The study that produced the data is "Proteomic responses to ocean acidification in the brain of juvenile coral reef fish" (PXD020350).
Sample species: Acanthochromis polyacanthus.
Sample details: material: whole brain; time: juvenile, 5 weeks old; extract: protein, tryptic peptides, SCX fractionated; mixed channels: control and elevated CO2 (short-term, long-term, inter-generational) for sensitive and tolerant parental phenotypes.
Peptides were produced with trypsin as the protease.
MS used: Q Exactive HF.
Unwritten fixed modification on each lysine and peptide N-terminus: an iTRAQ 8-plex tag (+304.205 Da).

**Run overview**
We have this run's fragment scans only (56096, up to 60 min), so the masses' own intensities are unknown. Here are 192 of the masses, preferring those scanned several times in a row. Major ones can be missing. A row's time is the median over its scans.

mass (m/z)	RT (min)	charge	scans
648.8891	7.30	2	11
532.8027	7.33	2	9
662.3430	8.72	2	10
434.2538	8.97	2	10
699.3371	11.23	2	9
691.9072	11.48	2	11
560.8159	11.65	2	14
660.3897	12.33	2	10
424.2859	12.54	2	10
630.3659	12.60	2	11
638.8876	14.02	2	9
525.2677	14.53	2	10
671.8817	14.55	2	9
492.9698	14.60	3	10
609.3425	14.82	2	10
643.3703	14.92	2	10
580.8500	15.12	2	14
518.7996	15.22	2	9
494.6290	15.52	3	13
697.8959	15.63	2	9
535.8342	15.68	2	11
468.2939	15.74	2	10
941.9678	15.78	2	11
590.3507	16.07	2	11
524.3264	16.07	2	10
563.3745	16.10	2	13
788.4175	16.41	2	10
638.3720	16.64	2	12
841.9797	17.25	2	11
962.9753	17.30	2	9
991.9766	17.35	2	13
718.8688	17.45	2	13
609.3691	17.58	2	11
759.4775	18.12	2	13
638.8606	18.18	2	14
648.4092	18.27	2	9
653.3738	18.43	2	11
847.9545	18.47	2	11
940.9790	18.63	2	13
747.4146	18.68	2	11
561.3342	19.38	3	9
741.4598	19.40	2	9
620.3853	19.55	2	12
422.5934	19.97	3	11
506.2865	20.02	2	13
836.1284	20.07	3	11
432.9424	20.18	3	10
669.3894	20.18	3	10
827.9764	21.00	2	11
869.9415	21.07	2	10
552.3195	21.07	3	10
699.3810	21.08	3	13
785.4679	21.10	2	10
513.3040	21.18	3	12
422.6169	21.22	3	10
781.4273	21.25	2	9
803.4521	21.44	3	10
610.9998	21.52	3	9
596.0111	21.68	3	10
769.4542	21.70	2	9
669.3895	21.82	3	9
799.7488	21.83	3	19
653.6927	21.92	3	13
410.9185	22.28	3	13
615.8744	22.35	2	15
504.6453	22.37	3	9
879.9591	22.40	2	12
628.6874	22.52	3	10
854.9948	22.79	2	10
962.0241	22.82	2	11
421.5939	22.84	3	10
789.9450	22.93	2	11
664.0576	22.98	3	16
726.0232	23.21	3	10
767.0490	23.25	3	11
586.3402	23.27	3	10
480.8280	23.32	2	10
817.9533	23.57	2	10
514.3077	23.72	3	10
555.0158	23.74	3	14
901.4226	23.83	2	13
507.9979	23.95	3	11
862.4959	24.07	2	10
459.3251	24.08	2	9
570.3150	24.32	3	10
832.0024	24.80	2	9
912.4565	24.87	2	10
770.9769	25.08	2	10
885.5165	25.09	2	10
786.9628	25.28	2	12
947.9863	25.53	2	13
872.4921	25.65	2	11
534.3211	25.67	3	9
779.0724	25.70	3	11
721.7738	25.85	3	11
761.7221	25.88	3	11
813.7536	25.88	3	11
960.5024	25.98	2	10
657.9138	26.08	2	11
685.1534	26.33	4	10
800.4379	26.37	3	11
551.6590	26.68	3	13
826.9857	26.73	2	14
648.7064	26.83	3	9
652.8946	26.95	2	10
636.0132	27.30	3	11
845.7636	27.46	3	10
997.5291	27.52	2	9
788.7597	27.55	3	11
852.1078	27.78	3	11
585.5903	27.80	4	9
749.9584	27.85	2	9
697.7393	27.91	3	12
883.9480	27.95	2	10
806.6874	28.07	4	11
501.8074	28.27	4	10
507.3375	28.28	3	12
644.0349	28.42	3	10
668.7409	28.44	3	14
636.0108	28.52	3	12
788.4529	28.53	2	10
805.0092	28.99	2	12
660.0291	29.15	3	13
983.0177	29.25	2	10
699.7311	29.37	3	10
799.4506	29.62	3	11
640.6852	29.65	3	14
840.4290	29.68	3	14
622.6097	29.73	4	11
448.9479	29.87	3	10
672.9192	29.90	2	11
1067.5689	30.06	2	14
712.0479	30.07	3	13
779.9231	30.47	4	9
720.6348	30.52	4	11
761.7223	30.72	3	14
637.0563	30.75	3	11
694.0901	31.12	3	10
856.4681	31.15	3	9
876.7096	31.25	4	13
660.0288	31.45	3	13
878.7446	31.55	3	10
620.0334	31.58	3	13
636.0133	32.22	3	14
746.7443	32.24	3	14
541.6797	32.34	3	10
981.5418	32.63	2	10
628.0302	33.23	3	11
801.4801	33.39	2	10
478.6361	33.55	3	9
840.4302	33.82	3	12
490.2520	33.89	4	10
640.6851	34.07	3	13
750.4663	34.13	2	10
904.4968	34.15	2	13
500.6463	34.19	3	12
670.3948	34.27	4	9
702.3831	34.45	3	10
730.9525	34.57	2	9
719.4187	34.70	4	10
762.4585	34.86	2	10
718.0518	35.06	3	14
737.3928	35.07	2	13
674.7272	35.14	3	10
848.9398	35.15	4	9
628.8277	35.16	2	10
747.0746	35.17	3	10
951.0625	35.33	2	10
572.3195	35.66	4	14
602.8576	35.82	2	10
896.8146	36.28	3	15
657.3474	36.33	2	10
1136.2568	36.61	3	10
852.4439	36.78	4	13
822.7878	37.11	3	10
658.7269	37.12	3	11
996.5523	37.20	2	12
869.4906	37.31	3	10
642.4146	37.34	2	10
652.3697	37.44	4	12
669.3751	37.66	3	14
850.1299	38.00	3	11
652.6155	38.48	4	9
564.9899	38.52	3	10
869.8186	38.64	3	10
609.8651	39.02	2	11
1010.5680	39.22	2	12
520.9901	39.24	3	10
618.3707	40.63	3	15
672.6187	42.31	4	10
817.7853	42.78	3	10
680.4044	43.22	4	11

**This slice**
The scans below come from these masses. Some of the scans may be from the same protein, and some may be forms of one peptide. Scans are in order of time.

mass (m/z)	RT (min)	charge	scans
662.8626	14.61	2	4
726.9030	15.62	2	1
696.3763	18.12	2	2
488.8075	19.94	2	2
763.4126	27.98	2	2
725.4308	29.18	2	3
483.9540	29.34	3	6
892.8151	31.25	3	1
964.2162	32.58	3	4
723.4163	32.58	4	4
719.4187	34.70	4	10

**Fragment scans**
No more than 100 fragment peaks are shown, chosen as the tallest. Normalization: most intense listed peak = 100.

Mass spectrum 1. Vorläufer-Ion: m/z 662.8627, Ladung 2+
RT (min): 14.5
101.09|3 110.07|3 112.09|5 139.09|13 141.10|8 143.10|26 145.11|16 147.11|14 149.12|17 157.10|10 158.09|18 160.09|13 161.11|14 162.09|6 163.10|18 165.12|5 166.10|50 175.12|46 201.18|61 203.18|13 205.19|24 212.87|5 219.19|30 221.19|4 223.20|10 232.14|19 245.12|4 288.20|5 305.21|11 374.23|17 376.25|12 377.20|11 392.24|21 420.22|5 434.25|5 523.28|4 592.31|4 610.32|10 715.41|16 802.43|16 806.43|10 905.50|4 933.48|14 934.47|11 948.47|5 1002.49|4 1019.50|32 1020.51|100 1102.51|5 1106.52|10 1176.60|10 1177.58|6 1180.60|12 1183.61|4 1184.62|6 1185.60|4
Peak assignments:
m/z 112.09: Imm-R-NH3
m/z 158.09: y1-NH3
m/z 175.12: y1
m/z 245.12: y2-NH3
m/z 305.21: whole tag
m/z 392.24: b1
m/z 420.22: y4
m/z 523.28: b2
m/z 592.31: b3-H2O
m/z 610.32: b3
m/z 715.41: y7
m/z 802.43: y8
m/z 806.43: b5
m/z 905.50: b6
m/z 933.48: y9
Potential peptides:
#1 SMSPVVASSR, 0.99

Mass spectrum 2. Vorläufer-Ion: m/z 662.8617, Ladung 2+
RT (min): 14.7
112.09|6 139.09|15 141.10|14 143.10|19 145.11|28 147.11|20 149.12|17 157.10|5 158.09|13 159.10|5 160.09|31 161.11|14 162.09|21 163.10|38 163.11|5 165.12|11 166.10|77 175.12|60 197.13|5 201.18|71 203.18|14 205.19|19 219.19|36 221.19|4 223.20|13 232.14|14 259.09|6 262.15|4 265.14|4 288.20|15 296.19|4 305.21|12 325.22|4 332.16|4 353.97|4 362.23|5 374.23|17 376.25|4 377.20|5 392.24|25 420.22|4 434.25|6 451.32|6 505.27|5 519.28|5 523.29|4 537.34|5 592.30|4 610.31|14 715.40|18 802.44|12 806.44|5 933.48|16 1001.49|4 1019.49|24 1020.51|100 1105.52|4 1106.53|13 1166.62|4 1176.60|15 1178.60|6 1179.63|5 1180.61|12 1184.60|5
The same precursor as scan 1 and at about the same time. Shared peaks include that scan's b2, b3, b5, y1, y4, y7, y8 and y9.
Peak assignments:
m/z 112.09: Imm-R-NH3
m/z 158.09: y1-NH3
m/z 175.12: y1
m/z 262.15: y2
m/z 305.21: whole tag
m/z 332.16: y3-NH3
m/z 392.24: b1
m/z 420.22: y4
m/z 505.27: b2-H2O
m/z 519.28: y5
m/z 523.29: b2
m/z 592.30: b3-H2O
m/z 610.31: b3
m/z 715.40: y7
m/z 802.44: y8
m/z 806.44: b5
m/z 933.48: y9
Potential peptides:
#1 SMSPVVASSR, 0.99

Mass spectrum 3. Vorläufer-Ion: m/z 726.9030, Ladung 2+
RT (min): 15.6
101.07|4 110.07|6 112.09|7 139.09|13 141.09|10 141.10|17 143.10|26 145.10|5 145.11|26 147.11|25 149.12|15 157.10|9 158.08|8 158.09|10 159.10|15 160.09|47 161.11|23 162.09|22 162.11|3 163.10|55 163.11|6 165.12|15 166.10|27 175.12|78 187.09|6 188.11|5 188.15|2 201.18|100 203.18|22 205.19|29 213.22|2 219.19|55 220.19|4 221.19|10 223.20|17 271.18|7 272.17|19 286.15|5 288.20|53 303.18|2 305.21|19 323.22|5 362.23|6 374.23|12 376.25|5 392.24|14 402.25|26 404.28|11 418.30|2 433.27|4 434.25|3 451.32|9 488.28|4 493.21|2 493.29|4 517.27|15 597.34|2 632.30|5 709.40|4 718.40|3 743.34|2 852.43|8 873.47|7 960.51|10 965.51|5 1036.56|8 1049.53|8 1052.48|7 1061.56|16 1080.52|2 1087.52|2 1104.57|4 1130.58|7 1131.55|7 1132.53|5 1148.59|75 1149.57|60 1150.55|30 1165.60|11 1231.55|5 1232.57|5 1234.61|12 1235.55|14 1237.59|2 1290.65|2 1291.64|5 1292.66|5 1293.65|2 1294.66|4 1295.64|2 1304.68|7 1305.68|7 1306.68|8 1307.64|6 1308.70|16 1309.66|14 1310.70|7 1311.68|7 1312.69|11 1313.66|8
Peak assignments:
m/z 112.09: Imm-R-NH3
m/z 158.09: y1-NH3
m/z 175.12: y1
m/z 271.18: y2-NH3
m/z 288.20: y2
m/z 305.21: whole tag
m/z 392.24: b1
m/z 488.28: y4
m/z 493.29: b2
m/z 852.43: b6
m/z 873.47: y8
m/z 960.51: y9
m/z 965.51: b7
m/z 1036.56: b8
m/z 1061.56: y10
m/z 1148.59: b9-NH3
m/z 1165.60: b9
Potential peptides:
#1 STSGNTIAEIR, 0.99

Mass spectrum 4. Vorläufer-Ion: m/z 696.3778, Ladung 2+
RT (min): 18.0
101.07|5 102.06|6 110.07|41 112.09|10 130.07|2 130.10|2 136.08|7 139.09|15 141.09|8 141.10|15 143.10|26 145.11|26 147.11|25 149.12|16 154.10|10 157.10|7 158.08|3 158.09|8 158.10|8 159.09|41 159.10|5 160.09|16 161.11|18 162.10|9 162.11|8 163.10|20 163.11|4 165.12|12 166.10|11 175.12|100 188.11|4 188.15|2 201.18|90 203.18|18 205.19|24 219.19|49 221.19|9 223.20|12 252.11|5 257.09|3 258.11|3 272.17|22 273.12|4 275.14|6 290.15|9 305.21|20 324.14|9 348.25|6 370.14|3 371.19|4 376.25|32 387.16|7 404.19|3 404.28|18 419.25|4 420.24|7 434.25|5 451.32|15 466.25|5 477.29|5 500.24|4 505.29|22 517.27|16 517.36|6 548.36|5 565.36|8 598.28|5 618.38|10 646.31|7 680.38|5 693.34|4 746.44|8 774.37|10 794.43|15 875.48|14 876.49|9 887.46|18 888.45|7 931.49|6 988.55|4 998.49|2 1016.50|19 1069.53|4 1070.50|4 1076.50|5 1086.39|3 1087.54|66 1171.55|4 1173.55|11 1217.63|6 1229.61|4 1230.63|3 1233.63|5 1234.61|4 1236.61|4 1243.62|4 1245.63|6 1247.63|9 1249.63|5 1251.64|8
Peak assignments:
m/z 101.07: Imm-Q
m/z 102.06: Imm-E
m/z 112.09: Imm-R-NH3
m/z 158.09: y1-NH3
m/z 175.12: y1
m/z 273.12: y2-NH3
m/z 290.15: y2
m/z 305.21: whole tag
m/z 348.25: a1
m/z 371.19: internal ELQ
m/z 376.25: b1
m/z 387.16: y3-NH3
m/z 404.19: y3
m/z 477.29: a2
m/z 500.24: y4-NH3
m/z 505.29: b2
m/z 517.27: y4
m/z 618.38: b3
m/z 646.31: y5
m/z 746.44: b4
m/z 774.37: y6
m/z 875.48: b5
m/z 887.46: y7
m/z 988.55: b6
m/z 998.49: y8-H2O
m/z 1016.50: y8
m/z 1217.63: b8
Potential peptides:
#1 AELQELNDR, 0.99

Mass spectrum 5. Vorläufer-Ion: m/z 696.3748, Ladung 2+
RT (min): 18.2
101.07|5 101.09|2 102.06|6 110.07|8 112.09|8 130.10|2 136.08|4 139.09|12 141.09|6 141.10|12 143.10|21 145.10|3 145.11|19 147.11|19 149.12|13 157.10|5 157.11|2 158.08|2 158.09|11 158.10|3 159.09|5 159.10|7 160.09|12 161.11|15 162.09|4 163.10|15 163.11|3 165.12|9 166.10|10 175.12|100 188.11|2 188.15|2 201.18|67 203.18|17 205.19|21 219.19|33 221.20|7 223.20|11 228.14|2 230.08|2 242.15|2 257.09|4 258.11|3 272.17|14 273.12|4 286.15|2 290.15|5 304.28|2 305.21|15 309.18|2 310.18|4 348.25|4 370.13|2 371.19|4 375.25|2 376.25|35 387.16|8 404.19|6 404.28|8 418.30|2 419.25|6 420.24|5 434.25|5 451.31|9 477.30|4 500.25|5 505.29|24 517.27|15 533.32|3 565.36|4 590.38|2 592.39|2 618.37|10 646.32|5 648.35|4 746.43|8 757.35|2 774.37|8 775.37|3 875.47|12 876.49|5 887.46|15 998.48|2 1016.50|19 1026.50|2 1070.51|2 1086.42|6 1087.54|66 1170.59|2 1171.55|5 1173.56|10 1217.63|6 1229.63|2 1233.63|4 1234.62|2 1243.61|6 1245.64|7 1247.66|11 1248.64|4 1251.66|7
The same precursor as scan 4 and at about the same time. The peaks in common include that scan's y1, y2, y3, y4, y5, y6, y7 and y8.
Peak assignments:
m/z 101.07: Imm-Q
m/z 102.06: Imm-E
m/z 112.09: Imm-R-NH3
m/z 157.11: y1-H2O
m/z 158.09: y1-NH3
m/z 175.12: y1
m/z 273.12: y2-NH3
m/z 290.15: y2
m/z 348.25: a1
m/z 371.19: internal ELQ
m/z 376.25: b1
m/z 387.16: y3-NH3
m/z 404.19: y3
m/z 477.30: a2
m/z 500.25: y4-NH3
m/z 505.29: b2
m/z 517.27: y4
m/z 590.38: a3
m/z 618.37: b3
m/z 646.32: y5
m/z 746.43: b4
m/z 757.35: y6-NH3
m/z 774.37: y6
m/z 875.47: b5
m/z 887.46: y7
m/z 998.48: y8-H2O
m/z 1016.50: y8
m/z 1217.63: b8
Potential peptides:
#1 AELQELNDR, 0.99

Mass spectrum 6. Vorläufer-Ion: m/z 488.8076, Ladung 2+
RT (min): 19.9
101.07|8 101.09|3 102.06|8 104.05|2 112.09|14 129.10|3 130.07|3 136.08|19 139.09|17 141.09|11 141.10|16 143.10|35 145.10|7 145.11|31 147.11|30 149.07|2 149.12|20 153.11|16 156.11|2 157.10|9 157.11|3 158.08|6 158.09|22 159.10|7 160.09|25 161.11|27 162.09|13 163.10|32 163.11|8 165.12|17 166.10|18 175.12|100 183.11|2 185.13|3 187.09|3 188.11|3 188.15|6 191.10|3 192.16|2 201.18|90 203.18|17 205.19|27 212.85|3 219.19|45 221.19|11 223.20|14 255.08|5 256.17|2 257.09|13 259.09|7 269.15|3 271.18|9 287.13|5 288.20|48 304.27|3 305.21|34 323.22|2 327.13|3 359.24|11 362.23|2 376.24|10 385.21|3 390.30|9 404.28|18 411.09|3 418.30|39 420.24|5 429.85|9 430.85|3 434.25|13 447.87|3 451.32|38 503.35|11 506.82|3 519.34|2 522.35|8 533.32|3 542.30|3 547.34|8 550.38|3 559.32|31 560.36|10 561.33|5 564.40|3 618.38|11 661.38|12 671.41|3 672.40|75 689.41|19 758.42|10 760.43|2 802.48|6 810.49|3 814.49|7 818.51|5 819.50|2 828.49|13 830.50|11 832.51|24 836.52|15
Peak assignments: nothing assigned
Potential peptides: unassigned

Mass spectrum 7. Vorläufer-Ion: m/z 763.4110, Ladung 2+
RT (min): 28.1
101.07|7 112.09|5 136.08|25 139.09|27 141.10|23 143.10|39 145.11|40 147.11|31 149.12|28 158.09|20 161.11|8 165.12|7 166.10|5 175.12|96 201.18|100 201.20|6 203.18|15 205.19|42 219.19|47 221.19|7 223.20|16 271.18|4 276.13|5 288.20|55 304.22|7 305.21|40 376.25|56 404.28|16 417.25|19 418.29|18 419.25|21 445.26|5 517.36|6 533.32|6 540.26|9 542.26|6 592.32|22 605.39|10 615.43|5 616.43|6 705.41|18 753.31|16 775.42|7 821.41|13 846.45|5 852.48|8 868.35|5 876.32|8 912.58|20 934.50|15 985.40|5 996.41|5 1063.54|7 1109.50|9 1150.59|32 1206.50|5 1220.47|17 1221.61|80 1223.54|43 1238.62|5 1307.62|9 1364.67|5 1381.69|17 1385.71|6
Peak assignments:
m/z 101.07: Imm-Q
m/z 112.09: Imm-R-NH3
m/z 158.09: y1-NH3
m/z 175.12: y1
m/z 271.18: y2-NH3
m/z 288.20: y2
m/z 305.21: whole tag
m/z 376.25: b1
m/z 417.25: y3
m/z 592.32: b3
m/z 705.41: b4
m/z 821.41: y6
m/z 852.48: b5
m/z 934.50: y7
m/z 1063.54: y8
m/z 1238.62: b8
Potential peptides:
#1 ASELFQEELR, 0.99

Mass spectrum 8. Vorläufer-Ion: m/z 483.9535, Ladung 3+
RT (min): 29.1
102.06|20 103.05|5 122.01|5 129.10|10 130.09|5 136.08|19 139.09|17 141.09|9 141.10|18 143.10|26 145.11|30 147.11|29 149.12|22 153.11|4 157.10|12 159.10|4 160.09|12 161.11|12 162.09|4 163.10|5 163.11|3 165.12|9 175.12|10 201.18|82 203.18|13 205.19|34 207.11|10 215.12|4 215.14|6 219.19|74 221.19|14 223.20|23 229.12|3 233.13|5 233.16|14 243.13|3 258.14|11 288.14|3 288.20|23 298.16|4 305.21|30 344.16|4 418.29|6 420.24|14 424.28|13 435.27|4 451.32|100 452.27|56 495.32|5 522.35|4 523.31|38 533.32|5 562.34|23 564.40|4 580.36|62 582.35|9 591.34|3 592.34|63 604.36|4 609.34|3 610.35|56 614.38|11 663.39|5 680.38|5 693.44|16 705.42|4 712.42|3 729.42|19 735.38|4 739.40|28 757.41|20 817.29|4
Peak assignments:
m/z 102.06: Imm-E
m/z 305.21: whole tag
m/z 424.28: a1
m/z 451.32: y1
m/z 452.27: b1
m/z 495.32: a2
m/z 523.31: b2
m/z 562.34: y2-H2O
m/z 580.36: y2
m/z 582.35: a3
m/z 592.34: b3-H2O
m/z 610.35: b3
m/z 693.44: y3
m/z 729.42: a4
m/z 739.40: b4-H2O
m/z 757.41: b4
Potential peptides:
#1 FASFIEK, 0.90

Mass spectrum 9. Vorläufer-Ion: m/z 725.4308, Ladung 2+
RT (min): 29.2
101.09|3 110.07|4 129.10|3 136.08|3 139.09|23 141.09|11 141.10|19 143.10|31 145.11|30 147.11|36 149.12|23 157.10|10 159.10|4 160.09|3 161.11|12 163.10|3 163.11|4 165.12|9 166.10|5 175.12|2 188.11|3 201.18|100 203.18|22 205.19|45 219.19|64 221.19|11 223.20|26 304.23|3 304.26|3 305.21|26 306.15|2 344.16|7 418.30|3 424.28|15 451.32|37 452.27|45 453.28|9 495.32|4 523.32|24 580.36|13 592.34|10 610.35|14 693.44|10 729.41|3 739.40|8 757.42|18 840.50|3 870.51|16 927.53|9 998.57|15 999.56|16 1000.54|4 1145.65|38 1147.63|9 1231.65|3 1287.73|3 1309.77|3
Same neutral mass as scan 8, in a different charge state and at about the same time. Recurring here: scan 8's b1, b2, b3, b4, y1, y2 and y3.
Peak assignments:
m/z 305.21: whole tag
m/z 424.28: a1
m/z 451.32: y1
m/z 452.27: b1
m/z 495.32: a2
m/z 523.32: b2
m/z 580.36: y2
m/z 592.34: b3-H2O
m/z 610.35: b3
m/z 693.44: y3
m/z 739.40: b4-H2O
m/z 757.42: b4
m/z 840.50: y4
m/z 870.51: b5
m/z 927.53: y5
m/z 998.57: y6
m/z 999.56: b6
Potential peptides:
#1 FASFIEK, 0.99

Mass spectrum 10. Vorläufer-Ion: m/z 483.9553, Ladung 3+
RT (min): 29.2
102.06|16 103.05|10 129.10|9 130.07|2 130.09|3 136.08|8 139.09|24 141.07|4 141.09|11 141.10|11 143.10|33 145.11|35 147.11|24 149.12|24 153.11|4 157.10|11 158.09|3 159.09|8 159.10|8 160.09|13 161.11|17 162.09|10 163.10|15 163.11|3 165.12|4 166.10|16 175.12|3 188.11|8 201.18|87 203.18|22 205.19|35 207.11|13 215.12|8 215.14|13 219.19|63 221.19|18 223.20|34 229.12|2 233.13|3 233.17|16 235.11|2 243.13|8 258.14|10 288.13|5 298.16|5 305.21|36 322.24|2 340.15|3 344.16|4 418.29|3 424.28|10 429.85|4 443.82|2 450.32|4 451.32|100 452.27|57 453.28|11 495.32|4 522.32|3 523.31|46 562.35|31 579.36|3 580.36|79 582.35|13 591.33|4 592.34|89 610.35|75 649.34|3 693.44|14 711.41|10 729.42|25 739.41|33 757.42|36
The same neutral mass as scan 9, in a different charge state and at about the same time. Recurring here: that scan's b2, b3, b4, y1, y2 and y3.
Peak assignments:
m/z 102.06: Imm-E
m/z 305.21: whole tag
m/z 424.28: a1
m/z 451.32: y1
m/z 495.32: a2
m/z 523.31: b2
m/z 562.35: y2-H2O
m/z 580.36: y2
m/z 582.35: a3
m/z 592.34: b3-H2O
m/z 610.35: b3
m/z 693.44: y3
m/z 729.42: a4
m/z 739.41: b4-H2O
m/z 757.42: b4
Potential peptides:
#1 FASFIEK, 0.98

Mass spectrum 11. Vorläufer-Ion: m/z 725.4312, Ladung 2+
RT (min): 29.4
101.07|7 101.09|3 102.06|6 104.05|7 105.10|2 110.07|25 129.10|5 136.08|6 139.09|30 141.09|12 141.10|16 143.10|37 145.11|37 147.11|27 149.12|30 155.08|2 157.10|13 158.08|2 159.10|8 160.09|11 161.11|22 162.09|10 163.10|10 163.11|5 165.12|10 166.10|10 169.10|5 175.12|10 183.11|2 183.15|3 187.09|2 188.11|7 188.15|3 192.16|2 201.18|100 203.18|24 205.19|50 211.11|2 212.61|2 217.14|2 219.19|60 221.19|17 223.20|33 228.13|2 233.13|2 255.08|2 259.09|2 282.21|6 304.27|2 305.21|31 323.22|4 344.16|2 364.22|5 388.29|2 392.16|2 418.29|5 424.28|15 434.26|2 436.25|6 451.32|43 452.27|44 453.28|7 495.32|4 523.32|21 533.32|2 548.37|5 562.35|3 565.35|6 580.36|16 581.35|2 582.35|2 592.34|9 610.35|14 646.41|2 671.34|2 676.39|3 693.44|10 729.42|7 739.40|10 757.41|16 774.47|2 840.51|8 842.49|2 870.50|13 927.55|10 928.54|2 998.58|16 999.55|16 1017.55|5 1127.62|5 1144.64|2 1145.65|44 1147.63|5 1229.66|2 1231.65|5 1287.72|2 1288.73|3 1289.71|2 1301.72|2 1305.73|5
The same precursor as scan 9 and at about the same time. Recurring here: scan 9's b5, b6, y1, y2, y3, y4, y5 and y6.
Peak assignments:
m/z 102.06: Imm-E
m/z 305.21: whole tag
m/z 424.28: a1
m/z 451.32: y1
m/z 452.27: b1
m/z 495.32: a2
m/z 523.32: b2
m/z 562.35: y2-H2O
m/z 580.36: y2
m/z 582.35: a3
m/z 592.34: b3-H2O
m/z 610.35: b3
m/z 693.44: y3
m/z 729.42: a4
m/z 739.40: b4-H2O
m/z 757.41: b4
m/z 840.51: y4
m/z 870.50: b5
m/z 927.55: y5
m/z 998.58: y6
m/z 999.55: b6
Potential peptides:
#1 FASFIEK, 0.99

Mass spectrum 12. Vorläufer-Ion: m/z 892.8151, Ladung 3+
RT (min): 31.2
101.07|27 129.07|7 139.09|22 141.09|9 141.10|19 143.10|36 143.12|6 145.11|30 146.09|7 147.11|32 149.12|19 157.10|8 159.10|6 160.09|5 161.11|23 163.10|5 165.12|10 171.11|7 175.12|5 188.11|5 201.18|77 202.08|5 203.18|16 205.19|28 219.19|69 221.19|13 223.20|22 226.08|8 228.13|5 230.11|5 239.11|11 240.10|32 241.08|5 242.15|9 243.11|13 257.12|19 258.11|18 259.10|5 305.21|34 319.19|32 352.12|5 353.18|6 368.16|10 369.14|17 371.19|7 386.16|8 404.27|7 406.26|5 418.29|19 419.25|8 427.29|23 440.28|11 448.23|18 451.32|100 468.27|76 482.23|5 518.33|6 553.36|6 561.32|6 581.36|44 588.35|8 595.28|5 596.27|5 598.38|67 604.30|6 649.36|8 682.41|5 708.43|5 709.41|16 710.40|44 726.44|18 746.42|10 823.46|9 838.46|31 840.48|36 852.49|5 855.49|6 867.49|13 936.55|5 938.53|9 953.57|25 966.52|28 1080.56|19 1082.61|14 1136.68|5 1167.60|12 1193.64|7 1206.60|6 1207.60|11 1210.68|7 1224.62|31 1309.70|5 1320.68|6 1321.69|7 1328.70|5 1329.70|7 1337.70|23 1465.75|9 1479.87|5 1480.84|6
Peak assignments:
m/z 101.07: Imm-Q
m/z 143.12: internal GL-CO
m/z 171.11: internal GL
m/z 202.08: internal NS
m/z 228.13: internal LN
m/z 230.11: internal EQ-CO
m/z 240.10: internal EQ-H2O
m/z 242.15: internal LQ
m/z 243.11: internal QN
m/z 257.12: internal QQ
m/z 258.11: internal EQ
m/z 259.10: internal NSG
m/z 305.21: whole tag
m/z 353.18: internal LEQ-H2O
m/z 368.16: internal EQQ-H2O
m/z 371.19: internal LEQ
m/z 386.16: internal EQQ
m/z 440.28: a1
m/z 451.32: y1
m/z 468.27: b1
m/z 553.36: a2
m/z 581.36: b2
m/z 598.38: y2
m/z 682.41: a3
m/z 708.43: y3-H2O
m/z 709.41: y3-NH3
m/z 710.40: b3
m/z 726.44: y3
m/z 823.46: y4-NH3
m/z 838.46: b4
m/z 840.48: y4
m/z 936.55: y5-NH3
m/z 953.57: y5
m/z 966.52: b5
m/z 1080.56: b6
m/z 1082.61: y6
m/z 1167.60: b7
m/z 1193.64: y7-NH3
m/z 1206.60: b8-H2O
m/z 1207.60: b8-NH3
m/z 1210.68: y7
m/z 1224.62: b8
m/z 1309.70: a9
m/z 1320.68: b9-NH3
m/z 1321.69: y8-NH3
m/z 1337.70: b9
m/z 1465.75: b10
Potential peptides:
#1 YLEQQNSGLQQELNQFK via the M+1 peak, 0.99

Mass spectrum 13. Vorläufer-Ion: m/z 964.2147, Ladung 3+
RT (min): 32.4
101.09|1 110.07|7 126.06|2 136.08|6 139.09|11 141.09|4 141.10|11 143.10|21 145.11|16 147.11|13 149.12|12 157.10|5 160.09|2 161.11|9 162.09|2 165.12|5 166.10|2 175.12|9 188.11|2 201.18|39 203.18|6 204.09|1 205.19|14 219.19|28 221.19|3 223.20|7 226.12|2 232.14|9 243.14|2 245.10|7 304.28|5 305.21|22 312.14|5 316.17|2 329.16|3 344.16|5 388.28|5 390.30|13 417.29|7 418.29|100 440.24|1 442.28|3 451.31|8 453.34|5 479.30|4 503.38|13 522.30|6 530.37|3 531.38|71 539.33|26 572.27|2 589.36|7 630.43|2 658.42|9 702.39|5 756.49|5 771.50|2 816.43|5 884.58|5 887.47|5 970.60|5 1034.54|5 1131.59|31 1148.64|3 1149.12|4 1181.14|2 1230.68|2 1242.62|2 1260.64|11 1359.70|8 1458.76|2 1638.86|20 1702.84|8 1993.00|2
Peak assignments:
m/z 136.08: Imm-Y
m/z 175.12: y1
m/z 226.12: internal PQ
m/z 232.14: y2
m/z 245.10: internal PM[Oxidation]
m/z 305.21: whole tag
m/z 344.16: internal PM[Oxidation]V
m/z 390.30: a1
m/z 418.29: b1
m/z 442.28: y4
m/z 503.38: a2
m/z 522.30: y5-NH3
m/z 531.38: b2
m/z 539.33: y5
m/z 572.27: internal PM[Oxidation]VVE
m/z 658.42: internal PQK
m/z 702.39: y6
m/z 756.49: b4
m/z 771.50: internal IPQK
m/z 816.43: y7
m/z 887.47: y8
m/z 1034.54: y9
m/z 1131.59: y10
m/z 1242.62: y11-H2O
m/z 1260.64: y11
m/z 1359.70: y12
m/z 1458.76: y13
m/z 1638.86: y15-CH4SO
m/z 1702.84: y15
Potential peptides:
#1 LIPQKPM[Oxidation]VVEPFANYPPLGR, 0.99

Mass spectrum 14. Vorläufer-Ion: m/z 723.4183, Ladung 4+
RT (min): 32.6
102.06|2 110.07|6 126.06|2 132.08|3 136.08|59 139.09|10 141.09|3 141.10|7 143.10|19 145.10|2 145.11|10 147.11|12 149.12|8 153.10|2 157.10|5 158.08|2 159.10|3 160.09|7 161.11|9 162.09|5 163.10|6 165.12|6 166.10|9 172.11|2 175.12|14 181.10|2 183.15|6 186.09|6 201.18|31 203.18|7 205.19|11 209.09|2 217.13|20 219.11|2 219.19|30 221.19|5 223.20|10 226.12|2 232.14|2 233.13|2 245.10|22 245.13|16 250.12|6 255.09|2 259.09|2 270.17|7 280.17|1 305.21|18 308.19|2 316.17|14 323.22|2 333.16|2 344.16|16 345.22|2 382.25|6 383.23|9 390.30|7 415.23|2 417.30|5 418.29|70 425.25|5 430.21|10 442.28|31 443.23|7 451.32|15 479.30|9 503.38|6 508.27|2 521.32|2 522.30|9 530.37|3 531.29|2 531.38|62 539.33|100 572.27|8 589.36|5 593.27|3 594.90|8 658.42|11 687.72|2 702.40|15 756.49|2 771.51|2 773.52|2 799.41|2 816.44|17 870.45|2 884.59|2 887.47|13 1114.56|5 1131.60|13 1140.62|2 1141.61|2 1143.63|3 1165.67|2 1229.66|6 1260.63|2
The same neutral mass as scan 13, at another charge and at about the same time. Shared peaks include that scan's y2, y4, y5, y6, y7, y8, y10 and y11.
Peak assignments:
m/z 102.06: Imm-E
m/z 136.08: Imm-Y
m/z 175.12: y1
m/z 186.09: internal AN
m/z 217.13: internal PF-CO
m/z 219.11: internal FA
m/z 226.12: internal PQ
m/z 232.14: y2
m/z 245.10: internal PM[Oxidation]
m/z 245.13: internal PF
m/z 270.17: y5(2+)
m/z 316.17: internal PFA
m/z 333.16: internal FAN
m/z 344.16: internal PM[Oxidation]V
m/z 345.22: y3
m/z 390.30: a1
m/z 418.29: b1
m/z 425.25: y4-NH3
m/z 430.21: internal PFAN
m/z 442.28: y4
m/z 443.23: internal PM[Oxidation]VV
m/z 503.38: a2
m/z 531.38: b2
m/z 539.33: y5
m/z 572.27: internal PM[Oxidation]VVE
m/z 593.27: internal PFANY
m/z 594.90: b5(2+)
m/z 658.42: internal PQK
m/z 702.40: y6
m/z 756.49: b4
m/z 771.51: internal IPQK
m/z 799.41: y7-NH3
m/z 816.44: y7
m/z 870.45: y8-NH3
m/z 887.47: y8
m/z 1114.56: y10-NH3
m/z 1131.60: y10
m/z 1260.63: y11
Potential peptides:
#1 LIPQKPM[Oxidation]VVEPFANYPPLGR, 0.99

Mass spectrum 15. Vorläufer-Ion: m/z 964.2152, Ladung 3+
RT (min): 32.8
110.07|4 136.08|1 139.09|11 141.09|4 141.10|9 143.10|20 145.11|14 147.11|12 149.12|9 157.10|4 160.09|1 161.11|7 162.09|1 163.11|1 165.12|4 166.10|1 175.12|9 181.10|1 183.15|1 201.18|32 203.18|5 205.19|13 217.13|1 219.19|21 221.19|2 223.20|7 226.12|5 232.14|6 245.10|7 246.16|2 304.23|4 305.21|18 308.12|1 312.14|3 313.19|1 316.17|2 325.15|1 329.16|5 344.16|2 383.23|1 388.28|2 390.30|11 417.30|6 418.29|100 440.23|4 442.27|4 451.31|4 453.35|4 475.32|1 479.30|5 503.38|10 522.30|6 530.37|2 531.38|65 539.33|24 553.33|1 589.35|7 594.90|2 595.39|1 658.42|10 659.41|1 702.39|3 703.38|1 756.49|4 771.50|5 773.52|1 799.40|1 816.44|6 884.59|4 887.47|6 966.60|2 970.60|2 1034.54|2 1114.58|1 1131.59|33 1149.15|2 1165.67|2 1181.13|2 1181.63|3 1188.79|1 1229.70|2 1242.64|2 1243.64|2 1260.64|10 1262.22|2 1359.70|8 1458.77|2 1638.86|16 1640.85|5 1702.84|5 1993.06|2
The same precursor as scan 13 and at about the same time. The peaks in common include that scan's y7, y8, y9, y10, y11, y12, y13 and y15.
Peak assignments:
m/z 136.08: Imm-Y
m/z 175.12: y1
m/z 226.12: internal PQ
m/z 232.14: y2
m/z 245.10: internal PM[Oxidation]
m/z 305.21: whole tag
m/z 316.17: internal PFA
m/z 344.16: internal PM[Oxidation]V
m/z 390.30: a1
m/z 418.29: b1
m/z 442.27: y4
m/z 503.38: a2
m/z 522.30: y5-NH3
m/z 531.38: b2
m/z 539.33: y5
m/z 594.90: b5(2+)
m/z 658.42: internal PQK
m/z 702.39: y6
m/z 756.49: b4
m/z 771.50: internal IPQK
m/z 799.40: y7-NH3
m/z 816.44: y7
m/z 887.47: y8
m/z 1034.54: y9
m/z 1114.58: y10-NH3
m/z 1131.59: y10
m/z 1188.79: b5
m/z 1242.64: y11-H2O
m/z 1243.64: y11-H2O iso1
m/z 1260.64: y11
m/z 1359.70: y12
m/z 1458.77: y13
m/z 1638.86: y15-CH4SO
m/z 1702.84: y15
Potential peptides:
#1 LIPQKPM[Oxidation]VVEPFANYPPLGR, 0.99

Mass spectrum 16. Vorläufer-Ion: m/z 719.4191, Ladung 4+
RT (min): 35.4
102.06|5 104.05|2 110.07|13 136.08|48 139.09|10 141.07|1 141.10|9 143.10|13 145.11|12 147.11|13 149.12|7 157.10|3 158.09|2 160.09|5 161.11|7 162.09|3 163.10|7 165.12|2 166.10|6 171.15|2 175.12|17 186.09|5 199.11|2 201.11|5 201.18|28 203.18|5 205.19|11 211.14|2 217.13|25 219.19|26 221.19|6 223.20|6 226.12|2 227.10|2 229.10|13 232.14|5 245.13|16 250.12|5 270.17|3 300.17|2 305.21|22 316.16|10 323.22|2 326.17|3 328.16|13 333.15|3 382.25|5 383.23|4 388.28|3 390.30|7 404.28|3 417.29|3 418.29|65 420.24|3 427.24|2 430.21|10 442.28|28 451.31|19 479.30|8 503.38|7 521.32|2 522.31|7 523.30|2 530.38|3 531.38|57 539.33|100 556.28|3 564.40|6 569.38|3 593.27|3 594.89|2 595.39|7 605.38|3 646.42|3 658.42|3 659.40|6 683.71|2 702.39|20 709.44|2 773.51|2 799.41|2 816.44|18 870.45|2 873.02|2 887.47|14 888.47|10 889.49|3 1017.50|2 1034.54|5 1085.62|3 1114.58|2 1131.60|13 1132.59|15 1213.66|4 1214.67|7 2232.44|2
Compared with scan 13, the neutral mass is about 15.97 Da lighter. The peaks in common include scan 13's y2, y4, y5, y6, y7, y8, y9 and y10.
Peak assignments:
m/z 102.06: Imm-E
m/z 104.05: Imm-M
m/z 136.08: Imm-Y
m/z 158.09: y1-NH3
m/z 175.12: y1
m/z 186.09: internal AN
m/z 199.11: internal EP-CO
m/z 201.11: internal PM-CO
m/z 211.14: internal IP
m/z 217.13: internal PF-CO
m/z 226.12: internal PQ
m/z 227.10: internal EP
m/z 229.10: internal PM
m/z 232.14: y2
m/z 245.13: internal PF
m/z 270.17: y5(2+)
m/z 305.21: whole tag
m/z 316.16: internal PFA
m/z 326.17: internal VEP
m/z 333.15: internal FAN
m/z 390.30: a1
m/z 418.29: b1
m/z 427.24: internal PMVV
m/z 430.21: internal PFAN
m/z 442.28: y4
m/z 503.38: a2
m/z 522.31: y5-NH3
m/z 531.38: b2
m/z 539.33: y5
m/z 556.28: internal PMVVE
m/z 593.27: internal PFANY
m/z 594.89: b5(2+)
m/z 658.42: internal PQK
m/z 702.39: y6
m/z 799.41: y7-NH3
m/z 816.44: y7
m/z 870.45: y8-NH3
m/z 887.47: y8
m/z 1017.50: y9-NH3
m/z 1034.54: y9
m/z 1114.58: y10-NH3
m/z 1131.60: y10
Potential peptides:
#1 LIPQKPMVVEPFANYPPLGR, 0.99

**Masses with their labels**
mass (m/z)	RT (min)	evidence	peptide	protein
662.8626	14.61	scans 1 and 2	SMSPVVASSR	Peripherin (A0A3Q1EPX6)
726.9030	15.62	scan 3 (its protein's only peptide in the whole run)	STSGNTIAEIR	Protein kinase C binding protein 1, like (A0A3Q1G2T1) (rests on one peptide)
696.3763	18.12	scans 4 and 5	AELQELNDR	Peripherin (A0A3Q1EPX6)
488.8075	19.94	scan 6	unassigned	-
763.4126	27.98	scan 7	ASELFQEELR	Peripherin (A0A3Q1EPX6)
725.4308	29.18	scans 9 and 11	FASFIEK	Peripherin (A0A3Q1EPX6)
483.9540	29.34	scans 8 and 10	FASFIEK	Peripherin (A0A3Q1EPX6)
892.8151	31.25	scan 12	YLEQQNSGLQQELNQFK via the M+1 peak	Peripherin (A0A3Q1EPX6)
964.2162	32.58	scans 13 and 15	LIPQKPM[Oxidation]VVEPFANYPPLGR	Elongation factor 1-alpha-like (A0A3Q1G054)
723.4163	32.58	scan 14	LIPQKPM[Oxidation]VVEPFANYPPLGR	Elongation factor 1-alpha-like (A0A3Q1G054)
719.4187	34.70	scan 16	LIPQKPMVVEPFANYPPLGR	Elongation factor 1-alpha-like (A0A3Q1G054)

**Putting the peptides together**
- Scans 1, 2, 4, 5, 7, 8, 9, 10, 11 and 12: 5 peptides of Peripherin (A0A3Q1EPX6). These scans cover residues 72-81, 125-140, 143-159 and 170-179 of its 498 residues.